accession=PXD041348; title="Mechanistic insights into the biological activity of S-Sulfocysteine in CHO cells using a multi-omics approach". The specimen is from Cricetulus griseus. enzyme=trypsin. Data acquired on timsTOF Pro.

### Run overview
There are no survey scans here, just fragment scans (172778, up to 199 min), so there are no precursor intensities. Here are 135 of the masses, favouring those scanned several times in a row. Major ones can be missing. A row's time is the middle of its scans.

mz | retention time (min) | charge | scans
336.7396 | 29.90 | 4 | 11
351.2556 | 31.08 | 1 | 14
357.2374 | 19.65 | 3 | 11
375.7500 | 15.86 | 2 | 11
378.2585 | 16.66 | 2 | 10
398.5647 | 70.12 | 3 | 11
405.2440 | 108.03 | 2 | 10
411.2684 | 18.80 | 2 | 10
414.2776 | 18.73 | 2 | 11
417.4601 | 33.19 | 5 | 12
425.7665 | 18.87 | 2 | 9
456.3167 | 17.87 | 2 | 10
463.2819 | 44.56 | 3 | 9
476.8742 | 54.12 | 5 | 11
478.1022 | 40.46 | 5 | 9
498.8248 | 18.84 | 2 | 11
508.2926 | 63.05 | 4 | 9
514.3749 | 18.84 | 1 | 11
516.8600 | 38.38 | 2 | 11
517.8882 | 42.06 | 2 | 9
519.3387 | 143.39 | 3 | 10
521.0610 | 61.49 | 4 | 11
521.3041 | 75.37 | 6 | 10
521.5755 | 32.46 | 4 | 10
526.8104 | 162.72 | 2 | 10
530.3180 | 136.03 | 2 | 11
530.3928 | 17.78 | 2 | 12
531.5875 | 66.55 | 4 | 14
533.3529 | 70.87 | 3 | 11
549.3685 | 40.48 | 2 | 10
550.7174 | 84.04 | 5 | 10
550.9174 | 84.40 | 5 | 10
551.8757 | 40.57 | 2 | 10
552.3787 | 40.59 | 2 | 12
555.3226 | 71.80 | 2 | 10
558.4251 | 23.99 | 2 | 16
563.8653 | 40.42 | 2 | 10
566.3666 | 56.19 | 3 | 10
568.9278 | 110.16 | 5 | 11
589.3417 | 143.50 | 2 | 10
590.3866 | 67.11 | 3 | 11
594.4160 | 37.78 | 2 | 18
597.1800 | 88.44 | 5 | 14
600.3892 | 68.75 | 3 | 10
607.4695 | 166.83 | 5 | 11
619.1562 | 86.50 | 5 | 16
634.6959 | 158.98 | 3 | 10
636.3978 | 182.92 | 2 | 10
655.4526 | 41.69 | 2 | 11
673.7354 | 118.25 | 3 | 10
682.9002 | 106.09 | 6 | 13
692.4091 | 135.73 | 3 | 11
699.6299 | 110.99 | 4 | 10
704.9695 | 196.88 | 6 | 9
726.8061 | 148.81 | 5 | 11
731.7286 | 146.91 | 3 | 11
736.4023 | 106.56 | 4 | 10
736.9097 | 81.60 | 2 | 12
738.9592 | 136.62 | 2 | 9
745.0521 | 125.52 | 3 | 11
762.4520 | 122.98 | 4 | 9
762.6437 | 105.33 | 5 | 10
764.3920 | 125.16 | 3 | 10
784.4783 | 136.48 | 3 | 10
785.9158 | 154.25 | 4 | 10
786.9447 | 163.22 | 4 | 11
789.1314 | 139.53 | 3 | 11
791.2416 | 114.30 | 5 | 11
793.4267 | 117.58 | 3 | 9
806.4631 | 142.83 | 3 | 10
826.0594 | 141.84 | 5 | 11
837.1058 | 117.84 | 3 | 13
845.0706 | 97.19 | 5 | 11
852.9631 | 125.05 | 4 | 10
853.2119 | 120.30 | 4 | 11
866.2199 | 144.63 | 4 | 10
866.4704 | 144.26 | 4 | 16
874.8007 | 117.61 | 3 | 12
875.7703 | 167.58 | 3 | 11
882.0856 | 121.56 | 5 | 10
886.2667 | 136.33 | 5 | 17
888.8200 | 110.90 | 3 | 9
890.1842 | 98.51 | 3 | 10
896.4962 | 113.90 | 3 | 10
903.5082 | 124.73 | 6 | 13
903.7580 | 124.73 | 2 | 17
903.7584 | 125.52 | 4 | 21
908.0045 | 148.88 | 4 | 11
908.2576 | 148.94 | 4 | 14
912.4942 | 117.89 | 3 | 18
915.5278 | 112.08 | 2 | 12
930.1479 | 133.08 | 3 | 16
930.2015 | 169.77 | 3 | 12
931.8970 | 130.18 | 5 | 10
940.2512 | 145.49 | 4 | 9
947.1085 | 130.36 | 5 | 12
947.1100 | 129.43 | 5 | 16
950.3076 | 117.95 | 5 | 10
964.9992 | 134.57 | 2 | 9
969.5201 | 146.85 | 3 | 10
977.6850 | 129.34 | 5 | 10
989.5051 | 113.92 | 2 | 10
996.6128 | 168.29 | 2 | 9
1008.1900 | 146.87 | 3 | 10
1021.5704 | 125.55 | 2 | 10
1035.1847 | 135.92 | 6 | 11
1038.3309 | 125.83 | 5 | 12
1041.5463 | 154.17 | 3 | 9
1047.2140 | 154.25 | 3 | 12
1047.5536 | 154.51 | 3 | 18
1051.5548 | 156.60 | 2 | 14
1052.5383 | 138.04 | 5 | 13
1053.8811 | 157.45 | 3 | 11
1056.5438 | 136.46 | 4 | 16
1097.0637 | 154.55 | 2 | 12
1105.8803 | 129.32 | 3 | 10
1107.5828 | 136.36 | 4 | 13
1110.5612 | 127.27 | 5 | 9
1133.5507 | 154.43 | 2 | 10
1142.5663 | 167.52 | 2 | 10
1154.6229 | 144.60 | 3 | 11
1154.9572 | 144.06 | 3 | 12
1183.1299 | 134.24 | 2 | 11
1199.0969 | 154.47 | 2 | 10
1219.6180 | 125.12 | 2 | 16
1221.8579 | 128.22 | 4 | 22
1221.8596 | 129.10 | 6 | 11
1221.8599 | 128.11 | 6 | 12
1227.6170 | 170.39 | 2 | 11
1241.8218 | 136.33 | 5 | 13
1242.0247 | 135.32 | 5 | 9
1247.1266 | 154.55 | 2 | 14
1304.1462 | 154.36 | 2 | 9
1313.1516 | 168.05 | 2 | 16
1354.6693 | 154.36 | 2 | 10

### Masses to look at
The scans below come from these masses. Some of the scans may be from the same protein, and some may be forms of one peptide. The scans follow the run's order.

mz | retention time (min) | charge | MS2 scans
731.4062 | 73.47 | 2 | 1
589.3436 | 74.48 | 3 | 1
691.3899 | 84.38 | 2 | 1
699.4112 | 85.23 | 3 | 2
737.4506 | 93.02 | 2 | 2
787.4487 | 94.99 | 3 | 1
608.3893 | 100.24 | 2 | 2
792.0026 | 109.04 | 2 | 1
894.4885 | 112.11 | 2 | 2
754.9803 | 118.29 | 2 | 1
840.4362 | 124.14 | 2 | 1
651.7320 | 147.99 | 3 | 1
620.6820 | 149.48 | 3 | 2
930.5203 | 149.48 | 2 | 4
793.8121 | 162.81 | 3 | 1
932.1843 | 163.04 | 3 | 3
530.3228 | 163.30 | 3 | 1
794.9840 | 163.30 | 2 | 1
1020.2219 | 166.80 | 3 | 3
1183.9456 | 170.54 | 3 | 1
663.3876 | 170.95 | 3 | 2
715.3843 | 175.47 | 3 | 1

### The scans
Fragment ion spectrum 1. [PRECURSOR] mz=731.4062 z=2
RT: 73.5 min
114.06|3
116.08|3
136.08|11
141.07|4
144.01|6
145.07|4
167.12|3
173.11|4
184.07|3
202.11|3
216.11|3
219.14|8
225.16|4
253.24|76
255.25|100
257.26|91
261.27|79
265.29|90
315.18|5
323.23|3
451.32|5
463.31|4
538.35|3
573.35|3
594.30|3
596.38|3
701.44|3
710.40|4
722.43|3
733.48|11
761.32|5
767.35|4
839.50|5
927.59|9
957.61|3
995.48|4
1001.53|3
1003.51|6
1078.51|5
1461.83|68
Best candidate: none found

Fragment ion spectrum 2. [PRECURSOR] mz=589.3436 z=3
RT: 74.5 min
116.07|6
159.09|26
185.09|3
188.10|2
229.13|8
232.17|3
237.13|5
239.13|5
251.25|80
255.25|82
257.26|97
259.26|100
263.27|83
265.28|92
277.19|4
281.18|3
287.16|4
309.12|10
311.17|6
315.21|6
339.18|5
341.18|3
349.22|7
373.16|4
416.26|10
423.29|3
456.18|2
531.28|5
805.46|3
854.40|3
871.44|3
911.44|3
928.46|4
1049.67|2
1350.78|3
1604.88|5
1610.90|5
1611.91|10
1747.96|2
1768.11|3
Best candidate: (tmtpro)-TK(tmtpro)GPGWDLQR
ID confidence: 0.90
Protein: Spliceosome associated factor 3, U4/U6 recycling protein (LOC100762447, A0A9J7FYV1)
Fragment matches:
116.07|6 (?)
159.09|26 (imm W)
185.09|3 (?)
188.10|2 (?)
229.13|8 (?)
232.17|3 (?)
237.13|5 (?)
239.13|5 (?)
251.25|80 (?)
255.25|82 (?)
257.26|97 (?)
259.26|100 (?)
263.27|83 (?)
265.28|92 (?)
277.19|4 (?)
281.18|3 (?)
287.16|4 (?)
309.12|10 (?)
311.17|6 (?)
315.21|6 (?)
339.18|5 (?)
341.18|3 (?)
349.22|7 (?)
373.16|4 (?)
416.26|10 (y3)
423.29|3 (?)
456.18|2 (?)
531.28|5 (y4)
805.46|3 (?)
854.40|3 (y7-NH3)
871.44|3 (y7)
911.44|3 (y8-NH3)
928.46|4 (y8)
1049.67|2 (b5)
1350.78|3 (b7)
1604.88|5 (?)
1610.90|5 (?)
1611.91|10 (?)
1747.96|2 (?)
1768.11|3 (?)

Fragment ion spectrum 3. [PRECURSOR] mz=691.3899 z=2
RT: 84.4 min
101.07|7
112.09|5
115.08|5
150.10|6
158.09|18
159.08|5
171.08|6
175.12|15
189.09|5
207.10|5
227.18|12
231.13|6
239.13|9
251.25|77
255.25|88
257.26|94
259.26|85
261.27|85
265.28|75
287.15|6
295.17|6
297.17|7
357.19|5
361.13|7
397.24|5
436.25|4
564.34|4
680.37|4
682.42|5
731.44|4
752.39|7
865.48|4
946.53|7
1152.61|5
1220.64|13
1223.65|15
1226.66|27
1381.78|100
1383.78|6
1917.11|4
Best candidate: (tmtpro)-MQSTLISAAR
ID confidence: 0.90
Protein: DNA mismatch repair protein (Msh2, A0A8C2QPM9)
Fragment matches:
101.07|7 (imm Q)
112.09|5 (imm R-NH3)
115.08|5 (?)
150.10|6 (?)
158.09|18 (y1-NH3)
159.08|5 (?)
171.08|6 (?)
175.12|15 (y1)
189.09|5 (?)
207.10|5 (?)
227.18|12 (?)
231.13|6 (?)
239.13|9 (?)
251.25|77 (?)
255.25|88 (?)
257.26|94 (?)
259.26|85 (?)
261.27|85 (?)
265.28|75 (?)
287.15|6 (?)
295.17|6 (?)
297.17|7 (?)
357.19|5 (?)
361.13|7 (?)
397.24|5 (?)
436.25|4 (b1)
564.34|4 (?)
680.37|4 (?)
682.42|5 (?)
731.44|4 (y7)
752.39|7 (b4)
865.48|4 (b5)
946.53|7 (y9)
1152.61|5 (?)
1220.64|13 (?)
1223.65|15 (?)
1226.66|27 (?)
1381.78|100 (prec)
1383.78|6 (?)
1917.11|4 (?)

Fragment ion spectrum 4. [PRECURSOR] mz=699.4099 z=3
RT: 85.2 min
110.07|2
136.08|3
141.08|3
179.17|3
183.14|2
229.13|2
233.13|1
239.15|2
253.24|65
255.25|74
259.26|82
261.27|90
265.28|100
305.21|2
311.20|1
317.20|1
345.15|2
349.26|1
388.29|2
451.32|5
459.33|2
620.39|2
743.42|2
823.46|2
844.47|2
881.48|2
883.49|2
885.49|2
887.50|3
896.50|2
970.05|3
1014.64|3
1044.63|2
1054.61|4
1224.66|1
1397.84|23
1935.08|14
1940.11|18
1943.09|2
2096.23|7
Best candidate: (tmtpro)-SMSK(tmtpro)PLTYEK(tmtpro)
ID confidence: 0.65
Other candidates: something else (0.35)
Protein: Sodium/potassium-transporting ATPase subunit beta (Atp1b3, A0A8C2M508), if the peptide is right
Fragment matches:
110.07|2 (?)
136.08|3 (imm Y)
141.08|3 (?)
179.17|3 (?)
183.14|2 (?)
229.13|2 (?)
233.13|1 (?)
239.15|2 (?)
253.24|65 (?)
255.25|74 (?)
259.26|82 (?)
261.27|90 (?)
265.28|100 (?)
305.21|2 (intact tag)
311.20|1 (?)
317.20|1 (?)
345.15|2 (?)
349.26|1 (?)
388.29|2 (?)
451.32|5 (y1)
459.33|2 (?)
620.39|2 (?)
743.42|2 (y3)
823.46|2 (b9 2+)
844.47|2 (y4)
881.48|2 (?)
883.49|2 (?)
885.49|2 (?)
887.50|3 (?)
896.50|2 (?)
970.05|3 (?)
1014.64|3 (?)
1044.63|2 (?)
1054.61|4 (y6)
1224.66|1 (?)
1397.84|23 (?)
1935.08|14 (?)
1940.11|18 (?)
1943.09|2 (?)
2096.23|7 (prec)

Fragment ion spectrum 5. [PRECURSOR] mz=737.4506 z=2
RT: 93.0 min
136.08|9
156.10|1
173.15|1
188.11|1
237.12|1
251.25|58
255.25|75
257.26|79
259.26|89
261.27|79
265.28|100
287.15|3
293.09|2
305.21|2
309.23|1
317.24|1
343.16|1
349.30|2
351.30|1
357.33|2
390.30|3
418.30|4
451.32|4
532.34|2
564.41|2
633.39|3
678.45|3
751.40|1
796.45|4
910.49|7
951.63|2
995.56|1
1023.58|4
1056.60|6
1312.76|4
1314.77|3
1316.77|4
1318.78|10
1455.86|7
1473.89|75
Best candidate: (tmtpro)-IGGTYNLK(tmtpro)
ID confidence: 0.90
Protein: Sodium/potassium-transporting ATPase subunit beta (Atp1b3, A0A8C2M508)
Fragment matches:
136.08|9 (imm Y)
156.10|1 (?)
173.15|1 (?)
188.11|1 (?)
237.12|1 (?)
251.25|58 (?)
255.25|75 (?)
257.26|79 (?)
259.26|89 (?)
261.27|79 (?)
265.28|100 (?)
287.15|3 (?)
293.09|2 (?)
305.21|2 (?)
309.23|1 (?)
317.24|1 (?)
343.16|1 (?)
349.30|2 (?)
351.30|1 (?)
357.33|2 (?)
390.30|3 (a1)
418.30|4 (b1)
451.32|4 (y1)
532.34|2 (b3)
564.41|2 (y2)
633.39|3 (b4)
678.45|3 (y3)
751.40|1 (?)
796.45|4 (b5)
910.49|7 (b6)
951.63|2 (?)
995.56|1 (?)
1023.58|4 (b7)
1056.60|6 (y7)
1312.76|4 (?)
1314.77|3 (?)
1316.77|4 (?)
1318.78|10 (?)
1455.86|7 (?)
1473.89|75 (prec)

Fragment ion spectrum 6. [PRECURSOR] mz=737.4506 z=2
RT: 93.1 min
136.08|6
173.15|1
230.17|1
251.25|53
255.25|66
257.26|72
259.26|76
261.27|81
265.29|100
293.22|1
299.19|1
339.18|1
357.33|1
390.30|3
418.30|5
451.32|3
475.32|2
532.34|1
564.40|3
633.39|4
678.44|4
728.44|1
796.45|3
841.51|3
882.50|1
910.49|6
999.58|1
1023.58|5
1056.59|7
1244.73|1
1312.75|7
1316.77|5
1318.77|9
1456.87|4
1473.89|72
The same precursor as scan 5 and at about the same time. Recurring here: that scan's b4, b5, b6, b7, y1, y2, y3 and y7.
Best candidate: (tmtpro)-IGGTYNLK(tmtpro)
ID confidence: 0.90
Protein: Sodium/potassium-transporting ATPase subunit beta (Atp1b3, A0A8C2M508)
Fragment matches:
136.08|6 (imm Y)
173.15|1 (?)
230.17|1 (?)
251.25|53 (?)
255.25|66 (?)
257.26|72 (?)
259.26|76 (?)
261.27|81 (?)
265.29|100 (?)
293.22|1 (?)
299.19|1 (?)
339.18|1 (?)
357.33|1 (?)
390.30|3 (a1)
418.30|5 (b1)
451.32|3 (y1)
475.32|2 (b2)
532.34|1 (b3)
564.40|3 (y2)
633.39|4 (b4)
678.44|4 (y3)
728.44|1 (prec-H2O 2+)
796.45|3 (b5)
841.51|3 (y4)
882.50|1 (a6)
910.49|6 (b6)
999.58|1 (y6)
1023.58|5 (b7)
1056.59|7 (y7)
1244.73|1 (?)
1312.75|7 (?)
1316.77|5 (?)
1318.77|9 (?)
1456.87|4 (?)
1473.89|72 (prec)

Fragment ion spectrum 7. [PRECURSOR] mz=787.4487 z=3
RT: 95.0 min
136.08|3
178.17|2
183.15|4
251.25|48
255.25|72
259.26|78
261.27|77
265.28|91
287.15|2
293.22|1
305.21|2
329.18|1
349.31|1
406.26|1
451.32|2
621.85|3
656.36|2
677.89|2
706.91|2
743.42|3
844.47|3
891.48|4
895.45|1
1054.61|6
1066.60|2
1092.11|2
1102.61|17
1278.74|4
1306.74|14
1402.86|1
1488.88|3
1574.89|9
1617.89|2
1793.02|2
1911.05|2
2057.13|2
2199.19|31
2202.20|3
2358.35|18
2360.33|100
Best candidate: (tmtpro)-TYSMSK(tmtpro)PLTYEK(tmtpro)
ID confidence: 0.85
Other candidates: something else (0.15)
Protein: Sodium/potassium-transporting ATPase subunit beta (Atp1b3, A0A8C2M508)
Fragment matches:
136.08|3 (?)
178.17|2 (?)
183.15|4 (?)
251.25|48 (?)
255.25|72 (?)
259.26|78 (?)
261.27|77 (?)
265.28|91 (?)
287.15|2 (?)
293.22|1 (?)
305.21|2 (intact tag)
329.18|1 (?)
349.31|1 (?)
406.26|1 (b1)
451.32|2 (y1)
621.85|3 (?)
656.36|2 (b3)
677.89|2 (?)
706.91|2 (?)
743.42|3 (y3)
844.47|3 (y4)
891.48|4 (?)
895.45|1 (?)
1054.61|6 (y6)
1066.60|2 (?)
1092.11|2 (?)
1102.61|17 (?)
1278.74|4 (a6)
1306.74|14 (b6)
1402.86|1 (?)
1488.88|3 (?)
1574.89|9 (?)
1617.89|2 (b9)
1793.02|2 (?)
1911.05|2 (?)
2057.13|2 (?)
2199.19|31 (?)
2202.20|3 (?)
2358.35|18 (?)
2360.33|100 (prec)

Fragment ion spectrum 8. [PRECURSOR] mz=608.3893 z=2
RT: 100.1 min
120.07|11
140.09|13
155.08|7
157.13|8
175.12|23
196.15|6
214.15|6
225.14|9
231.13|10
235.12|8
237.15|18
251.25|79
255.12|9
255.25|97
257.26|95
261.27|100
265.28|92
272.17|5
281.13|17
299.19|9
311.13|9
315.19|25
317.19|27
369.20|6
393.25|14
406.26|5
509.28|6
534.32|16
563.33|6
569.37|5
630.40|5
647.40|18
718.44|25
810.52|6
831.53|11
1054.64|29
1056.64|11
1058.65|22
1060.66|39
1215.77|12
Best candidate: (tmtpro)-TQLALLPR
ID confidence: 0.90
Protein: Spliceosome associated factor 3, U4/U6 recycling protein (LOC100762447, A0A9J7FYV1)
Fragment matches:
120.07|11 (?)
140.09|13 (?)
155.08|7 (?)
157.13|8 (?)
175.12|23 (y1)
196.15|6 (?)
214.15|6 (?)
225.14|9 (?)
231.13|10 (?)
235.12|8 (?)
237.15|18 (?)
251.25|79 (?)
255.12|9 (?)
255.25|97 (?)
257.26|95 (?)
261.27|100 (?)
265.28|92 (?)
272.17|5 (y2)
281.13|17 (?)
299.19|9 (?)
311.13|9 (?)
315.19|25 (?)
317.19|27 (?)
369.20|6 (?)
393.25|14 (?)
406.26|5 (b1)
509.28|6 (?)
534.32|16 (b2)
563.33|6 (?)
569.37|5 (y5)
630.40|5 (?)
647.40|18 (b3)
718.44|25 (b4)
810.52|6 (y7)
831.53|11 (b5)
1054.64|29 (?)
1056.64|11 (?)
1058.65|22 (?)
1060.66|39 (?)
1215.77|12 (prec)

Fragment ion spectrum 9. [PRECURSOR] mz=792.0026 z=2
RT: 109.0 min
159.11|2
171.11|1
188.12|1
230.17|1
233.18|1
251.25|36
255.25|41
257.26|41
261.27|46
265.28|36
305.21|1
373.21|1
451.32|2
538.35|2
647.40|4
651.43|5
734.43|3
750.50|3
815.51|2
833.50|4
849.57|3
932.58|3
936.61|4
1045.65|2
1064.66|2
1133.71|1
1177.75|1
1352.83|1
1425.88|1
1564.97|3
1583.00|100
Best candidate: (tmtpro)-TLQSVVLSK(tmtpro)
ID confidence: 0.90
Protein: DNA mismatch repair protein (Msh2, A0A8C2QPM9)
Fragment matches:
159.11|2 (?)
171.11|1 (?)
188.12|1 (?)
230.17|1 (?)
233.18|1 (?)
251.25|36 (?)
255.25|41 (?)
257.26|41 (?)
261.27|46 (?)
265.28|36 (?)
305.21|1 (intact tag)
373.21|1 (?)
451.32|2 (y1)
538.35|2 (y2)
647.40|4 (b3)
651.43|5 (y3)
734.43|3 (b4)
750.50|3 (y4)
815.51|2 (?)
833.50|4 (b5)
849.57|3 (y5)
932.58|3 (b6)
936.61|4 (y6)
1045.65|2 (b7)
1064.66|2 (y7)
1133.71|1 (?)
1177.75|1 (y8)
1352.83|1 (?)
1425.88|1 (?)
1564.97|3 (?)
1583.00|100 (prec)

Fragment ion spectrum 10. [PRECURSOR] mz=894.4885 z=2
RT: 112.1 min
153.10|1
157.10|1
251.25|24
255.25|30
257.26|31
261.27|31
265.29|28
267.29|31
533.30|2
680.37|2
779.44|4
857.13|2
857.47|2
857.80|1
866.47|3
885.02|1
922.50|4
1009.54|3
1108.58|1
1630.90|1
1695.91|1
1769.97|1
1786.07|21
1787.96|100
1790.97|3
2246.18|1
Best candidate: (tmtpro)-PMFVSPC(cam)VDK(tmtpro)
ID confidence: 0.85
Other candidates: something else (0.15)
Protein: Spliceosome associated factor 3, U4/U6 recycling protein (LOC100762447, A0A9J7FYV1)
Fragment matches:
153.10|1 (?)
157.10|1 (?)
251.25|24 (?)
255.25|30 (?)
257.26|31 (?)
261.27|31 (?)
265.29|28 (?)
267.29|31 (?)
533.30|2 (b2)
680.37|2 (b3)
779.44|4 (b4)
857.13|2 (?)
857.47|2 (?)
857.80|1 (?)
866.47|3 (b5)
885.02|1 (?)
922.50|4 (y5)
1009.54|3 (y6)
1108.58|1 (y7)
1630.90|1 (?)
1695.91|1 (?)
1769.97|1 (?)
1786.07|21 (?)
1787.96|100 (prec)
1790.97|3 (?)
2246.18|1 (?)

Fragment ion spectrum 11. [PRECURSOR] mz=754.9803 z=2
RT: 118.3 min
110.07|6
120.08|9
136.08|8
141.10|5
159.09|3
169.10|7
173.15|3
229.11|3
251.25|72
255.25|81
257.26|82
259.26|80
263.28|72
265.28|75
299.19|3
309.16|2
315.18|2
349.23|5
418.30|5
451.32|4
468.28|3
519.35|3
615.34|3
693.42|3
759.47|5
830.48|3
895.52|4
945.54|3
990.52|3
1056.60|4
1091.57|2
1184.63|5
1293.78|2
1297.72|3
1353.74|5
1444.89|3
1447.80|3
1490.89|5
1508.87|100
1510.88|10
Best candidate: (tmtpro)-LVNQWIK(tmtpro)
ID confidence: 0.90
Protein: DNA mismatch repair protein (Msh2, A0A8C2QPM9)
Fragment matches:
110.07|6 (?)
120.08|9 (?)
136.08|8 (?)
141.10|5 (?)
159.09|3 (imm W)
169.10|7 (?)
173.15|3 (?)
229.11|3 (?)
251.25|72 (?)
255.25|81 (?)
257.26|82 (?)
259.26|80 (?)
263.28|72 (?)
265.28|75 (?)
299.19|3 (?)
309.16|2 (?)
315.18|2 (?)
349.23|5 (?)
418.30|5 (b1)
451.32|4 (y1)
468.28|3 (?)
519.35|3 (?)
615.34|3 (?)
693.42|3 (?)
759.47|5 (b4)
830.48|3 (?)
895.52|4 (?)
945.54|3 (b5)
990.52|3 (?)
1056.60|4 (?)
1091.57|2 (?)
1184.63|5 (?)
1293.78|2 (?)
1297.72|3 (?)
1353.74|5 (?)
1444.89|3 (?)
1447.80|3 (?)
1490.89|5 (?)
1508.87|100 (?)
1510.88|10 (?)

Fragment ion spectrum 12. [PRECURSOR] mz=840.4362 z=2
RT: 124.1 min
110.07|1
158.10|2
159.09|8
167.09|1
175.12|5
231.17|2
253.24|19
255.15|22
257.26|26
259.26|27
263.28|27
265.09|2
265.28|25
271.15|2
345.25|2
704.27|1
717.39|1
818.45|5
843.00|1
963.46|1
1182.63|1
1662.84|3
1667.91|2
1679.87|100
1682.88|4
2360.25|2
Best candidate: (tmtpro)-NC(cam)PWTVGLWSR
ID confidence: 0.90
Protein: Spliceosome associated factor 3, U4/U6 recycling protein (LOC100762447, A0A9J7FYV1)
Fragment matches:
110.07|1 (?)
158.10|2 (?)
159.09|8 (imm W)
167.09|1 (?)
175.12|5 (y1)
231.17|2 (?)
253.24|19 (?)
255.15|22 (?)
257.26|26 (?)
259.26|27 (?)
263.28|27 (?)
265.09|2 (?)
265.28|25 (?)
271.15|2 (?)
345.25|2 (?)
704.27|1 (?)
717.39|1 (y6)
818.45|5 (y7)
843.00|1 (?)
963.46|1 (b5)
1182.63|1 (?)
1662.84|3 (?)
1667.91|2 (?)
1679.87|100 (prec)
1682.88|4 (?)
2360.25|2 (?)

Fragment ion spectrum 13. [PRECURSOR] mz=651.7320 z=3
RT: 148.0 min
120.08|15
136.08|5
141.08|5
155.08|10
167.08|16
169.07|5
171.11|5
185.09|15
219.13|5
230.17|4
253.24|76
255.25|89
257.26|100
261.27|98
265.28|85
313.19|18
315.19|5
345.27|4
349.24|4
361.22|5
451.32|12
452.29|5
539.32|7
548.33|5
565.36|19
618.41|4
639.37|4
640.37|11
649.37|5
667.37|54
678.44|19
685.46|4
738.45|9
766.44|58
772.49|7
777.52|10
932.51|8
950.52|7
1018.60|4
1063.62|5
Best candidate: (tmtpro)-FSQVPSILVLNK(tmtpro)
ID confidence: 0.90
Protein: GTPase Era, mitochondrial (Eral1, A0A8C2MAT4)
Fragment matches:
120.08|15 (imm F)
136.08|5 (?)
141.08|5 (?)
155.08|10 (?)
167.08|16 (?)
169.07|5 (?)
171.11|5 (?)
185.09|15 (?)
219.13|5 (?)
230.17|4 (?)
253.24|76 (?)
255.25|89 (?)
257.26|100 (?)
261.27|98 (?)
265.28|85 (?)
313.19|18 (?)
315.19|5 (?)
345.27|4 (?)
349.24|4 (?)
361.22|5 (?)
451.32|12 (y1)
452.29|5 (b1)
539.32|7 (b2)
548.33|5 (y2-NH3)
565.36|19 (y2)
618.41|4 (?)
639.37|4 (a3)
640.37|11 (?)
649.37|5 (b3-H2O)
667.37|54 (b3)
678.44|19 (y3)
685.46|4 (?)
738.45|9 (a4)
766.44|58 (b4)
772.49|7 (?)
777.52|10 (y4)
932.51|8 (b6-H2O)
950.52|7 (b6)
1018.60|4 (?)
1063.62|5 (b7)

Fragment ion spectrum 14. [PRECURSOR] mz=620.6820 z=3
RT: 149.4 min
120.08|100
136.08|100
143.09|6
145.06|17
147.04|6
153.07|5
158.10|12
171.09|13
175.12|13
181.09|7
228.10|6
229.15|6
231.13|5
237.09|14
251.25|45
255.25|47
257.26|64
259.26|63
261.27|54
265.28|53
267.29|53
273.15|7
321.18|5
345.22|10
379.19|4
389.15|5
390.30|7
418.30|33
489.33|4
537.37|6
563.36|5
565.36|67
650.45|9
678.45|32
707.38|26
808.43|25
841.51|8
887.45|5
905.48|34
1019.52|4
Best candidate: (tmtpro)-LFIYNPTSGAFLGR
ID confidence: 0.99
Protein: Sodium/potassium-transporting ATPase subunit beta (Atp1b3, A0A8C2M508)
Fragment matches:
120.08|100 (imm F)
136.08|100 (imm Y)
143.09|6 (?)
145.06|17 (?)
147.04|6 (?)
153.07|5 (?)
158.10|12 (y1-NH3)
171.09|13 (?)
175.12|13 (y1)
181.09|7 (?)
228.10|6 (?)
229.15|6 (?)
231.13|5 (?)
237.09|14 (?)
251.25|45 (?)
255.25|47 (?)
257.26|64 (?)
259.26|63 (?)
261.27|54 (?)
265.28|53 (?)
267.29|53 (?)
273.15|7 (?)
321.18|5 (?)
345.22|10 (y3)
379.19|4 (?)
389.15|5 (?)
390.30|7 (a1)
418.30|33 (b1)
489.33|4 (?)
537.37|6 (a2)
563.36|5 (?)
565.36|67 (b2)
650.45|9 (a3)
678.45|32 (b3)
707.38|26 (y7)
808.43|25 (y8)
841.51|8 (b4)
887.45|5 (?)
905.48|34 (y9)
1019.52|4 (y10)

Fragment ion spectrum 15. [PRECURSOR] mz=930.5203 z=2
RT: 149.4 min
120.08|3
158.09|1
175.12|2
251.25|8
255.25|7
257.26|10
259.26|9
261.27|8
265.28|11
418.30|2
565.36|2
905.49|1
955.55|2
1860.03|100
The same neutral mass as scan 14, in a different charge state and at about the same time. The peaks in common include scan 14's b1, b2, y1 and y9.
Best candidate: (tmtpro)-LFIYNPTSGAFLGR
ID confidence: 0.90
Protein: Sodium/potassium-transporting ATPase subunit beta (Atp1b3, A0A8C2M508)
Fragment matches:
120.08|3 (imm F)
158.09|1 (y1-NH3)
175.12|2 (y1)
251.25|8 (?)
255.25|7 (?)
257.26|10 (?)
259.26|9 (?)
261.27|8 (?)
265.28|11 (?)
418.30|2 (b1)
565.36|2 (b2)
905.49|1 (y9)
955.55|2 (b5)
1860.03|100 (prec)

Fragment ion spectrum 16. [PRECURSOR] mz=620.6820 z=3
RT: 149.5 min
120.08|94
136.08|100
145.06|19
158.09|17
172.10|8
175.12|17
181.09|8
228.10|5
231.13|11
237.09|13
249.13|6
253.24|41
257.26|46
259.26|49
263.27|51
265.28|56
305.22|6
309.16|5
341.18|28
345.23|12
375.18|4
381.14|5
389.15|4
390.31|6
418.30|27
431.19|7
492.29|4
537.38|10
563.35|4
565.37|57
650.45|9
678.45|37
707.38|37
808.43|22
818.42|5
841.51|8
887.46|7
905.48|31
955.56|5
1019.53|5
Same precursor as scan 14 and at about the same time. The peaks in common include scan 14's b3, b4, y1, y3, y7, y8, y9 and y10.
Best candidate: (tmtpro)-LFIYNPTSGAFLGR
ID confidence: 0.99
Protein: Sodium/potassium-transporting ATPase subunit beta (Atp1b3, A0A8C2M508)
Fragment matches:
120.08|94 (imm F)
136.08|100 (imm Y)
145.06|19 (internal SG)
158.09|17 (y1-NH3)
172.10|8 (?)
175.12|17 (y1)
181.09|8 (?)
228.10|5 (?)
231.13|11 (?)
237.09|13 (?)
249.13|6 (?)
253.24|41 (?)
257.26|46 (?)
259.26|49 (?)
263.27|51 (?)
265.28|56 (?)
305.22|6 (intact tag)
309.16|5 (?)
341.18|28 (?)
345.23|12 (y3)
375.18|4 (?)
381.14|5 (?)
389.15|4 (?)
390.31|6 (a1)
418.30|27 (b1)
431.19|7 (?)
492.29|4 (y4)
537.38|10 (a2)
563.35|4 (?)
565.37|57 (b2)
650.45|9 (a3)
678.45|37 (b3)
707.38|37 (y7)
808.43|22 (y8)
818.42|5 (?)
841.51|8 (b4)
887.46|7 (?)
905.48|31 (y9)
955.56|5 (b5)
1019.53|5 (y10)

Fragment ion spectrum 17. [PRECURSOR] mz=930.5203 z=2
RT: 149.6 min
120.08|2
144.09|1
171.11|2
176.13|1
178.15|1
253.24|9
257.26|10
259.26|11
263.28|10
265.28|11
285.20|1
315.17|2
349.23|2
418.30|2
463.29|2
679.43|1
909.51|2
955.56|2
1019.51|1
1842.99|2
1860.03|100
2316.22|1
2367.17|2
Same neutral mass as scan 16, at another charge and at about the same time. Recurring here: scan 16's b1, b5 and y10.
Best candidate: (tmtpro)-LFIYNPTSGAFLGR
ID confidence: 0.60
Other candidates: something else (0.40)
Protein: Sodium/potassium-transporting ATPase subunit beta (Atp1b3, A0A8C2M508), if the peptide is right
Fragment matches:
120.08|2 (imm F)
144.09|1 (?)
171.11|2 (?)
176.13|1 (?)
178.15|1 (?)
253.24|9 (?)
257.26|10 (?)
259.26|11 (?)
263.28|10 (?)
265.28|11 (?)
285.20|1 (?)
315.17|2 (?)
349.23|2 (?)
418.30|2 (b1)
463.29|2 (?)
679.43|1 (?)
909.51|2 (?)
955.56|2 (b5)
1019.51|1 (y10)
1842.99|2 (?)
1860.03|100 (prec)
2316.22|1 (?)
2367.17|2 (?)

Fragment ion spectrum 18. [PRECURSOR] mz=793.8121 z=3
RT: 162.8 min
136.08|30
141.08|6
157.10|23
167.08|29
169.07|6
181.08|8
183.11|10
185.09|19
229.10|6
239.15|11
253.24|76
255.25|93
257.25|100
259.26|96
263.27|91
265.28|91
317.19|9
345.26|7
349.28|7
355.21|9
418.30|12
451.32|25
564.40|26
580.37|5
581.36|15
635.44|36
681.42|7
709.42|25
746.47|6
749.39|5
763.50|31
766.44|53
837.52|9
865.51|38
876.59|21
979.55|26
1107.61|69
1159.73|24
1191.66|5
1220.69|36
Best candidate: (tmtpro)-LYQGVNQLPSVIQALK(tmtpro)
ID confidence: 0.99
Protein: DNA mismatch repair protein (Msh2, A0A8C2QPM9)
Fragment matches:
136.08|30 (imm Y)
141.08|6 (?)
157.10|23 (?)
167.08|29 (?)
169.07|6 (?)
181.08|8 (?)
183.11|10 (?)
185.09|19 (?)
229.10|6 (?)
239.15|11 (?)
253.24|76 (?)
255.25|93 (?)
257.25|100 (?)
259.26|96 (?)
263.27|91 (?)
265.28|91 (?)
317.19|9 (?)
345.26|7 (?)
349.28|7 (?)
355.21|9 (?)
418.30|12 (b1)
451.32|25 (y1)
564.40|26 (y2)
580.37|5 (y8 2+)
581.36|15 (b2)
635.44|36 (y3)
681.42|7 (a3)
709.42|25 (b3)
746.47|6 (y4-NH3)
749.39|5 (?)
763.50|31 (y4)
766.44|53 (b4)
837.52|9 (a5)
865.51|38 (b5)
876.59|21 (y5)
979.55|26 (b6)
1107.61|69 (b7)
1159.73|24 (y8)
1191.66|5 (?)
1220.69|36 (b8)

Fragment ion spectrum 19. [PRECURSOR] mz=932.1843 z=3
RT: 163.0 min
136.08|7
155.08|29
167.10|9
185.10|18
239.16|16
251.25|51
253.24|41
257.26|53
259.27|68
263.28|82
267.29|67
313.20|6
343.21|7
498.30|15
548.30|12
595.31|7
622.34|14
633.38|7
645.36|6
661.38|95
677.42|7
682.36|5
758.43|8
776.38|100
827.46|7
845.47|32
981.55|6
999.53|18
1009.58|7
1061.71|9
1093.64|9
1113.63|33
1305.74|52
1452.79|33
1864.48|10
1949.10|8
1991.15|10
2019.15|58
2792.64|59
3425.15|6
Best candidate: (tmtpro)-DQIPSPGLMVFPK(tmtpro)PPSALEY
ID confidence: 0.90
Protein: Sodium/potassium-transporting ATPase subunit beta (Atp1b3, A0A8C2M508)
Fragment matches:
136.08|7 (imm Y)
155.08|29 (?)
167.10|9 (?)
185.10|18 (?)
239.16|16 (?)
251.25|51 (?)
253.24|41 (?)
257.26|53 (?)
259.27|68 (?)
263.28|82 (?)
267.29|67 (?)
313.20|6 (?)
343.21|7 (?)
498.30|15 (?)
548.30|12 (b2)
595.31|7 (internal PPSALE)
622.34|14 (?)
633.38|7 (a3)
645.36|6 (?)
661.38|95 (b3)
677.42|7 (internal FPK(tmtpro))
682.36|5 (?)
758.43|8 (b4)
776.38|100 (y7)
827.46|7 (b5-H2O)
845.47|32 (b5)
981.55|6 (?)
999.53|18 (b7)
1009.58|7 (?)
1061.71|9 (?)
1093.64|9 (?)
1113.63|33 (?)
1305.74|52 (y9)
1452.79|33 (y10)
1864.48|10 (?)
1949.10|8 (?)
1991.15|10 (a13)
2019.15|58 (b13)
2792.64|59 (?)
3425.15|6 (?)

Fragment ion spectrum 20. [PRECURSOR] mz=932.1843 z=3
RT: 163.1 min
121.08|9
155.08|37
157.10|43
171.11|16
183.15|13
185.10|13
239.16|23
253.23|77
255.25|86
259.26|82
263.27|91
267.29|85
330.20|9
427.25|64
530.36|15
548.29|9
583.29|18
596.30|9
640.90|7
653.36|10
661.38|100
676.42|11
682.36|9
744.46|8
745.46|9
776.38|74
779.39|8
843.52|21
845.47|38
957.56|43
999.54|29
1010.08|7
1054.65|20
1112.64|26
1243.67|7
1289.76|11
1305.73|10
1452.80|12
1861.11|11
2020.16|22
The same precursor as scan 19 and at about the same time. The peaks in common include scan 19's b2, b3, b5, b7, y7, y9 and y10.
Best candidate: (tmtpro)-DQIPSPGLMVFPK(tmtpro)PPSALEY
ID confidence: 0.90
Protein: Sodium/potassium-transporting ATPase subunit beta (Atp1b3, A0A8C2M508)
Fragment matches:
121.08|9 (?)
155.08|37 (?)
157.10|43 (?)
171.11|16 (?)
183.15|13 (?)
185.10|13 (?)
239.16|23 (?)
253.23|77 (?)
255.25|86 (?)
259.26|82 (?)
263.27|91 (?)
267.29|85 (?)
330.20|9 (?)
427.25|64 (?)
530.36|15 (?)
548.29|9 (b2)
583.29|18 (internal PSPGLM)
596.30|9 (?)
640.90|7 (?)
653.36|10 (y9 2+)
661.38|100 (b3)
676.42|11 (?)
682.36|9 (?)
744.46|8 (?)
745.46|9 (?)
776.38|74 (y7)
779.39|8 (?)
843.52|21 (?)
845.47|38 (b5)
957.56|43 (?)
999.54|29 (b7)
1010.08|7 (b13 2+)
1054.65|20 (?)
1112.64|26 (b8)
1243.67|7 (b9)
1289.76|11 (?)
1305.73|10 (y9)
1452.80|12 (y10)
1861.11|11 (?)
2020.16|22 (?)

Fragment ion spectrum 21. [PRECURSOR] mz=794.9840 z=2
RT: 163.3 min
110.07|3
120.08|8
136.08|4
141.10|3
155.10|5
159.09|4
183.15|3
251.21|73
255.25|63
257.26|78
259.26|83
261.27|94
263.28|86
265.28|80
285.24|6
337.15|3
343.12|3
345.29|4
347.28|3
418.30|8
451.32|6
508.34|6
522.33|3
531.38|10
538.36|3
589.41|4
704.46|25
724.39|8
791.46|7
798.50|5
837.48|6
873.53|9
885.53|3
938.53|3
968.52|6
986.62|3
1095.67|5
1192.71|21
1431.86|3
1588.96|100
Best candidate: (tmtpro)-IIMEFLSK(tmtpro)
ID confidence: 0.90
Protein: DNA mismatch repair protein (Msh2, A0A8C2QPM9)
Fragment matches:
110.07|3 (?)
120.08|8 (imm F)
136.08|4 (?)
141.10|3 (?)
155.10|5 (?)
159.09|4 (?)
183.15|3 (?)
251.21|73 (?)
255.25|63 (?)
257.26|78 (?)
259.26|83 (?)
261.27|94 (?)
263.28|86 (?)
265.28|80 (?)
285.24|6 (?)
337.15|3 (?)
343.12|3 (?)
345.29|4 (?)
347.28|3 (?)
418.30|8 (b1)
451.32|6 (y1)
508.34|6 (?)
522.33|3 (?)
531.38|10 (b2)
538.36|3 (?)
589.41|4 (?)
704.46|25 (?)
724.39|8 (?)
791.46|7 (b4)
798.50|5 (y4)
837.48|6 (?)
873.53|9 (?)
885.53|3 (?)
938.53|3 (b5)
968.52|6 (?)
986.62|3 (?)
1095.67|5 (?)
1192.71|21 (?)
1431.86|3 (?)
1588.96|100 (prec)

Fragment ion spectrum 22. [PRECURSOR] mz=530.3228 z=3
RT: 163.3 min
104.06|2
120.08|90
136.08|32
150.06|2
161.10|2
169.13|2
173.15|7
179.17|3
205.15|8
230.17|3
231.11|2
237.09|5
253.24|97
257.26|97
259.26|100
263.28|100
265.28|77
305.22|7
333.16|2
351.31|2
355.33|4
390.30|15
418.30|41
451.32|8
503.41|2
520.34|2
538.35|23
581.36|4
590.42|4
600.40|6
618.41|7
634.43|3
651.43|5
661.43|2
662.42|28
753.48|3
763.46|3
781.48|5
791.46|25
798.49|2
Same neutral mass as scan 21, at another charge and at about the same time. The peaks in common include that scan's b1, b4 and y1.
Best candidate: (tmtpro)-IIMEFLSK(tmtpro)
ID confidence: 0.99
Protein: DNA mismatch repair protein (Msh2, A0A8C2QPM9)
Fragment matches:
104.06|2 (?)
120.08|90 (imm F)
136.08|32 (?)
150.06|2 (?)
161.10|2 (?)
169.13|2 (?)
173.15|7 (?)
179.17|3 (?)
205.15|8 (?)
230.17|3 (?)
231.11|2 (?)
237.09|5 (?)
253.24|97 (?)
257.26|97 (?)
259.26|100 (?)
263.28|100 (?)
265.28|77 (?)
305.22|7 (?)
333.16|2 (?)
351.31|2 (?)
355.33|4 (?)
390.30|15 (a1)
418.30|41 (b1)
451.32|8 (y1)
503.41|2 (?)
520.34|2 (y2-H2O)
538.35|23 (y2)
581.36|4 (?)
590.42|4 (?)
600.40|6 (?)
618.41|7 (?)
634.43|3 (a3)
651.43|5 (y3)
661.43|2 (?)
662.42|28 (b3)
753.48|3 (?)
763.46|3 (?)
781.48|5 (y4-NH3)
791.46|25 (b4)
798.49|2 (?)

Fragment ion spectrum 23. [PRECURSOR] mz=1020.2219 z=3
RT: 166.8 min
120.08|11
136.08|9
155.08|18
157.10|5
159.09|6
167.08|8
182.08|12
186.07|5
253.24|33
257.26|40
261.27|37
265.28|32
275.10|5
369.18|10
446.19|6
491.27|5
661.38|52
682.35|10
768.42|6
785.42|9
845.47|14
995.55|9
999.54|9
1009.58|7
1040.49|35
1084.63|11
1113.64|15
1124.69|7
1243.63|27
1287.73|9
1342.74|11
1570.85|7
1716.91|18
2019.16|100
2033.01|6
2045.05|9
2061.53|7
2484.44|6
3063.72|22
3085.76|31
Relative to scan 19, the neutral mass is about 264.11 Da heavier. Recurring here: that scan's b3, b5, b7 and b13. Moved by the same mass: that scan's y7 to 1040.49 (y9 here), y10 to 1716.91 (y12 here).
Best candidate: (tmtpro)-DQIPSPGLMVFPK(tmtpro)PPSALEYTY
ID confidence: 0.90
Protein: Sodium/potassium-transporting ATPase subunit beta (Atp1b3, A0A8C2M508)
Fragment matches:
120.08|11 (imm F)
136.08|9 (imm Y)
155.08|18 (internal PG)
157.10|5 (?)
159.09|6 (?)
167.08|8 (?)
182.08|12 (y1)
186.07|5 (?)
253.24|33 (?)
257.26|40 (?)
261.27|37 (?)
265.28|32 (?)
275.10|5 (?)
369.18|10 (?)
446.19|6 (y3)
491.27|5 (internal LMVF)
661.38|52 (b3)
682.35|10 (?)
768.42|6 (?)
785.42|9 (y11 2+)
845.47|14 (b5)
995.55|9 (?)
999.54|9 (b7)
1009.58|7 (?)
1040.49|35 (y9)
1084.63|11 (?)
1113.64|15 (?)
1124.69|7 (?)
1243.63|27 (?)
1287.73|9 (?)
1342.74|11 (b10)
1570.85|7 (?)
1716.91|18 (y12)
2019.16|100 (b13)
2033.01|6 (?)
2045.05|9 (?)
2061.53|7 (?)
2484.44|6 (b18)
3063.72|22 (?)
3085.76|31 (?)

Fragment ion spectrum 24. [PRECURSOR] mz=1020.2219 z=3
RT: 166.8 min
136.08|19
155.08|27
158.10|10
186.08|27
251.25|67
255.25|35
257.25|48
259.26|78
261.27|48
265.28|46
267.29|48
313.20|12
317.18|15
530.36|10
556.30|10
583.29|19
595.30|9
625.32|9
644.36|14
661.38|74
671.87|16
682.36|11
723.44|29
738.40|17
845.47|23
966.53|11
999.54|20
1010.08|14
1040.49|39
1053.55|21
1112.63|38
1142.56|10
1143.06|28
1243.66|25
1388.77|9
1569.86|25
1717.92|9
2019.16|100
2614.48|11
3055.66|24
The same precursor as scan 23 and at about the same time. Recurring here: that scan's b3, b5, b7, b13 and y9.
Best candidate: (tmtpro)-DQIPSPGLMVFPK(tmtpro)PPSALEYTY
ID confidence: 0.90
Protein: Sodium/potassium-transporting ATPase subunit beta (Atp1b3, A0A8C2M508)
Fragment matches:
136.08|19 (imm Y)
155.08|27 (?)
158.10|10 (?)
186.08|27 (?)
251.25|67 (?)
255.25|35 (?)
257.25|48 (?)
259.26|78 (?)
261.27|48 (?)
265.28|46 (?)
267.29|48 (?)
313.20|12 (?)
317.18|15 (?)
530.36|10 (?)
556.30|10 (?)
583.29|19 (internal PSPGLM)
595.30|9 (?)
625.32|9 (?)
644.36|14 (b3-NH3)
661.38|74 (b3)
671.87|16 (?)
682.36|11 (?)
723.44|29 (?)
738.40|17 (?)
845.47|23 (b5)
966.53|11 (?)
999.54|20 (b7)
1010.08|14 (b13 2+)
1040.49|39 (y9)
1053.55|21 (?)
1112.63|38 (b8)
1142.56|10 (?)
1143.06|28 (?)
1243.66|25 (b9)
1388.77|9 (b20 2+)
1569.86|25 (y11)
1717.92|9 (?)
2019.16|100 (b13)
2614.48|11 (?)
3055.66|24 (?)

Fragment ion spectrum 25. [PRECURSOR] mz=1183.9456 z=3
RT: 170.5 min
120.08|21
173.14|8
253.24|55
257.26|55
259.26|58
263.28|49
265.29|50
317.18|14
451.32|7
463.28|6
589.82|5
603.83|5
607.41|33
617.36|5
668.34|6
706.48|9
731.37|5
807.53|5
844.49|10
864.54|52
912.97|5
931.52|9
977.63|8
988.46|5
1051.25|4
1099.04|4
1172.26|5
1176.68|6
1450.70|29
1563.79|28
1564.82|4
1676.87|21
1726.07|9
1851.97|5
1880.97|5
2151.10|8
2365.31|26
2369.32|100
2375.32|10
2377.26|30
Best candidate: (tmtpro)-ASPGNLSQFEDILFGSNDMSASIGTVGVK(tmtpro)
ID confidence: 0.99
Protein: DNA mismatch repair protein (Msh2, A0A8C2QPM9)
Fragment matches:
120.08|21 (imm F)
173.14|8 (?)
253.24|55 (?)
257.26|55 (?)
259.26|58 (?)
263.28|49 (?)
265.29|50 (?)
317.18|14 (?)
451.32|7 (y1)
463.28|6 (b2)
589.82|5 (?)
603.83|5 (?)
607.41|33 (y3)
617.36|5 (b4)
668.34|6 (?)
706.48|9 (y4)
731.37|5 (?)
807.53|5 (y5)
844.49|10 (b6)
864.54|52 (y6)
912.97|5 (?)
931.52|9 (b7)
977.63|8 (y7)
988.46|5 (?)
1051.25|4 (?)
1099.04|4 (?)
1172.26|5 (?)
1176.68|6 (?)
1450.70|29 (b11)
1563.79|28 (b12)
1564.82|4 (y13-H2O)
1676.87|21 (b13)
1726.07|9 (?)
1851.97|5 (?)
1880.97|5 (b15)
2151.10|8 (?)
2365.31|26 (?)
2369.32|100 (?)
2375.32|10 (?)
2377.26|30 (?)

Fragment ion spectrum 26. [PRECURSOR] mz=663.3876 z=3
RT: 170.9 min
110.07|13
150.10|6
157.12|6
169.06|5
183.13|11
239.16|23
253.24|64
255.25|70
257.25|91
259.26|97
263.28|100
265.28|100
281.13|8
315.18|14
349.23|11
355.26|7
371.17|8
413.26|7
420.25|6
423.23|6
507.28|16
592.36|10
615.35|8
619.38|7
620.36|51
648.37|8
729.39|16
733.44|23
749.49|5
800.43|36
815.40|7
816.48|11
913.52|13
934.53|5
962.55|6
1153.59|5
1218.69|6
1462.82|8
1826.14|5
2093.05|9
Best candidate: (tmtpro)-DSIITQLIANLQQAR
ID confidence: 0.99
Protein: A-kinase anchor protein 9 isoform X13 (Akap9, A0A9J7F564)
Fragment matches:
110.07|13 (?)
150.10|6 (?)
157.12|6 (?)
169.06|5 (?)
183.13|11 (?)
239.16|23 (?)
253.24|64 (?)
255.25|70 (?)
257.25|91 (?)
259.26|97 (?)
263.28|100 (?)
265.28|100 (?)
281.13|8 (?)
315.18|14 (?)
349.23|11 (?)
355.26|7 (?)
371.17|8 (?)
413.26|7 (?)
420.25|6 (b1)
423.23|6 (?)
507.28|16 (b2)
592.36|10 (a3)
615.35|8 (y5)
619.38|7 (?)
620.36|51 (b3)
648.37|8 (?)
729.39|16 (y6)
733.44|23 (b4)
749.49|5 (?)
800.43|36 (y7)
815.40|7 (?)
816.48|11 (b5-H2O)
913.52|13 (y8)
934.53|5 (?)
962.55|6 (b6)
1153.59|5 (?)
1218.69|6 (?)
1462.82|8 (?)
1826.14|5 (?)
2093.05|9 (?)

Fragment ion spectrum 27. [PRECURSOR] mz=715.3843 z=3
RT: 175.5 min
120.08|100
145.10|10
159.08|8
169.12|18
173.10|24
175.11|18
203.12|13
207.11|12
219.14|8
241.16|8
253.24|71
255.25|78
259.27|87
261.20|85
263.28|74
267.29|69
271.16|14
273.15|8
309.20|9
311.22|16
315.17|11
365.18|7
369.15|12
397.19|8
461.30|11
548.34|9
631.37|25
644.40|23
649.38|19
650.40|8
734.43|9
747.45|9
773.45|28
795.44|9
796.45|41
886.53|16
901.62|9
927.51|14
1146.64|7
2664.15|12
Best candidate: (tmtpro)-GVSTFMAEMLETAAILR
ID confidence: 0.99
Protein: DNA mismatch repair protein (Msh2, A0A8C2QPM9)
Fragment matches:
120.08|100 (imm F)
145.10|10 (?)
159.08|8 (?)
169.12|18 (?)
173.10|24 (?)
175.11|18 (?)
203.12|13 (?)
207.11|12 (?)
219.14|8 (?)
241.16|8 (?)
253.24|71 (?)
255.25|78 (?)
259.27|87 (?)
261.20|85 (?)
263.28|74 (?)
267.29|69 (?)
271.16|14 (?)
273.15|8 (?)
309.20|9 (?)
311.22|16 (?)
315.17|11 (?)
365.18|7 (?)
369.15|12 (?)
397.19|8 (?)
461.30|11 (b2)
548.34|9 (b3)
631.37|25 (b4-H2O)
644.40|23 (y6)
649.38|19 (b4)
650.40|8 (?)
734.43|9 (?)
747.45|9 (?)
773.45|28 (y7)
795.44|9 (?)
796.45|41 (b5)
886.53|16 (y8)
901.62|9 (?)
927.51|14 (b6)
1146.64|7 (y10)
2664.15|12 (?)

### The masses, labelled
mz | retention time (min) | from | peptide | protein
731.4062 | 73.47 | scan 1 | unlabelled | -
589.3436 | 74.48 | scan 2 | (tmtpro)-TK(tmtpro)GPGWDLQR | Spliceosome associated factor 3, U4/U6 recycling protein (A0A9J7FYV1)
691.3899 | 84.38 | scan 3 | (tmtpro)-MQSTLISAAR | Msh2
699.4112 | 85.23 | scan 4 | (tmtpro)-SMSK(tmtpro)PLTYEK(tmtpro) (uncertain) | Atp1b3, if the peptide is right
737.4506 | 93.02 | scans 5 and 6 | (tmtpro)-IGGTYNLK(tmtpro) | Atp1b3
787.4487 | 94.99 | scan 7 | (tmtpro)-TYSMSK(tmtpro)PLTYEK(tmtpro) | Atp1b3
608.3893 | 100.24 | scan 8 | (tmtpro)-TQLALLPR | Spliceosome associated factor 3, U4/U6 recycling protein (A0A9J7FYV1)
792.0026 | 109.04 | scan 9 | (tmtpro)-TLQSVVLSK(tmtpro) | Msh2
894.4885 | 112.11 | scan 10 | (tmtpro)-PMFVSPC(cam)VDK(tmtpro) | Spliceosome associated factor 3, U4/U6 recycling protein (A0A9J7FYV1)
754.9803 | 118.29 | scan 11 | (tmtpro)-LVNQWIK(tmtpro) | Msh2
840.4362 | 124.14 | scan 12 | (tmtpro)-NC(cam)PWTVGLWSR | Spliceosome associated factor 3, U4/U6 recycling protein (A0A9J7FYV1)
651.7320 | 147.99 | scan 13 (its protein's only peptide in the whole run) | (tmtpro)-FSQVPSILVLNK(tmtpro) | Eral1 (rests on one peptide)
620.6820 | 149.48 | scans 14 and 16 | (tmtpro)-LFIYNPTSGAFLGR | Atp1b3
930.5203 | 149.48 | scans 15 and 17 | (tmtpro)-LFIYNPTSGAFLGR | Atp1b3
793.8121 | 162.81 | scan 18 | (tmtpro)-LYQGVNQLPSVIQALK(tmtpro) | Msh2
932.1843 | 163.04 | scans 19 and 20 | (tmtpro)-DQIPSPGLMVFPK(tmtpro)PPSALEY | Atp1b3
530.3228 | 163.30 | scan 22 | (tmtpro)-IIMEFLSK(tmtpro) | Msh2
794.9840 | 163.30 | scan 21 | (tmtpro)-IIMEFLSK(tmtpro) | Msh2
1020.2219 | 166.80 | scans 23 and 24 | (tmtpro)-DQIPSPGLMVFPK(tmtpro)PPSALEYTY | Atp1b3
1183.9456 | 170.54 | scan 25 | (tmtpro)-ASPGNLSQFEDILFGSNDMSASIGTVGVK(tmtpro) | Msh2
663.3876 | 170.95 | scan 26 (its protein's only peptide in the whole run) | (tmtpro)-DSIITQLIANLQQAR | Akap9 (rests on one peptide)
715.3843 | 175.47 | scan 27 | (tmtpro)-GVSTFMAEMLETAAILR | Msh2

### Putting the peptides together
- Scans 2, 8, 10 and 12: 4 peptides of Spliceosome associated factor 3, U4/U6 recycling protein (LOC100762447, A0A9J7FYV1). These scans cover residues 50-59, 393-403, 792-801 and 929-936 of its 980 residues.
- Scans 3, 9, 11, 18, 21, 22, 25 and 27: 7 peptides of DNA mismatch repair protein (Msh2, A0A8C2QPM9). These scans cover residues 74-82, 123-151, 341-347, 407-422, 492-501, 721-737 and 884-891 of its 934 residues.
- Scans 5, 6, 7, 14, 15, 16, 19, 20, 23 and 24: 5 peptides of Sodium/potassium-transporting ATPase subunit beta (Atp1b3, A0A8C2M508). These scans cover residues 18-31, 74-105 and 252-259 of its 279 residues. Scans 4 and 17 may belong here too.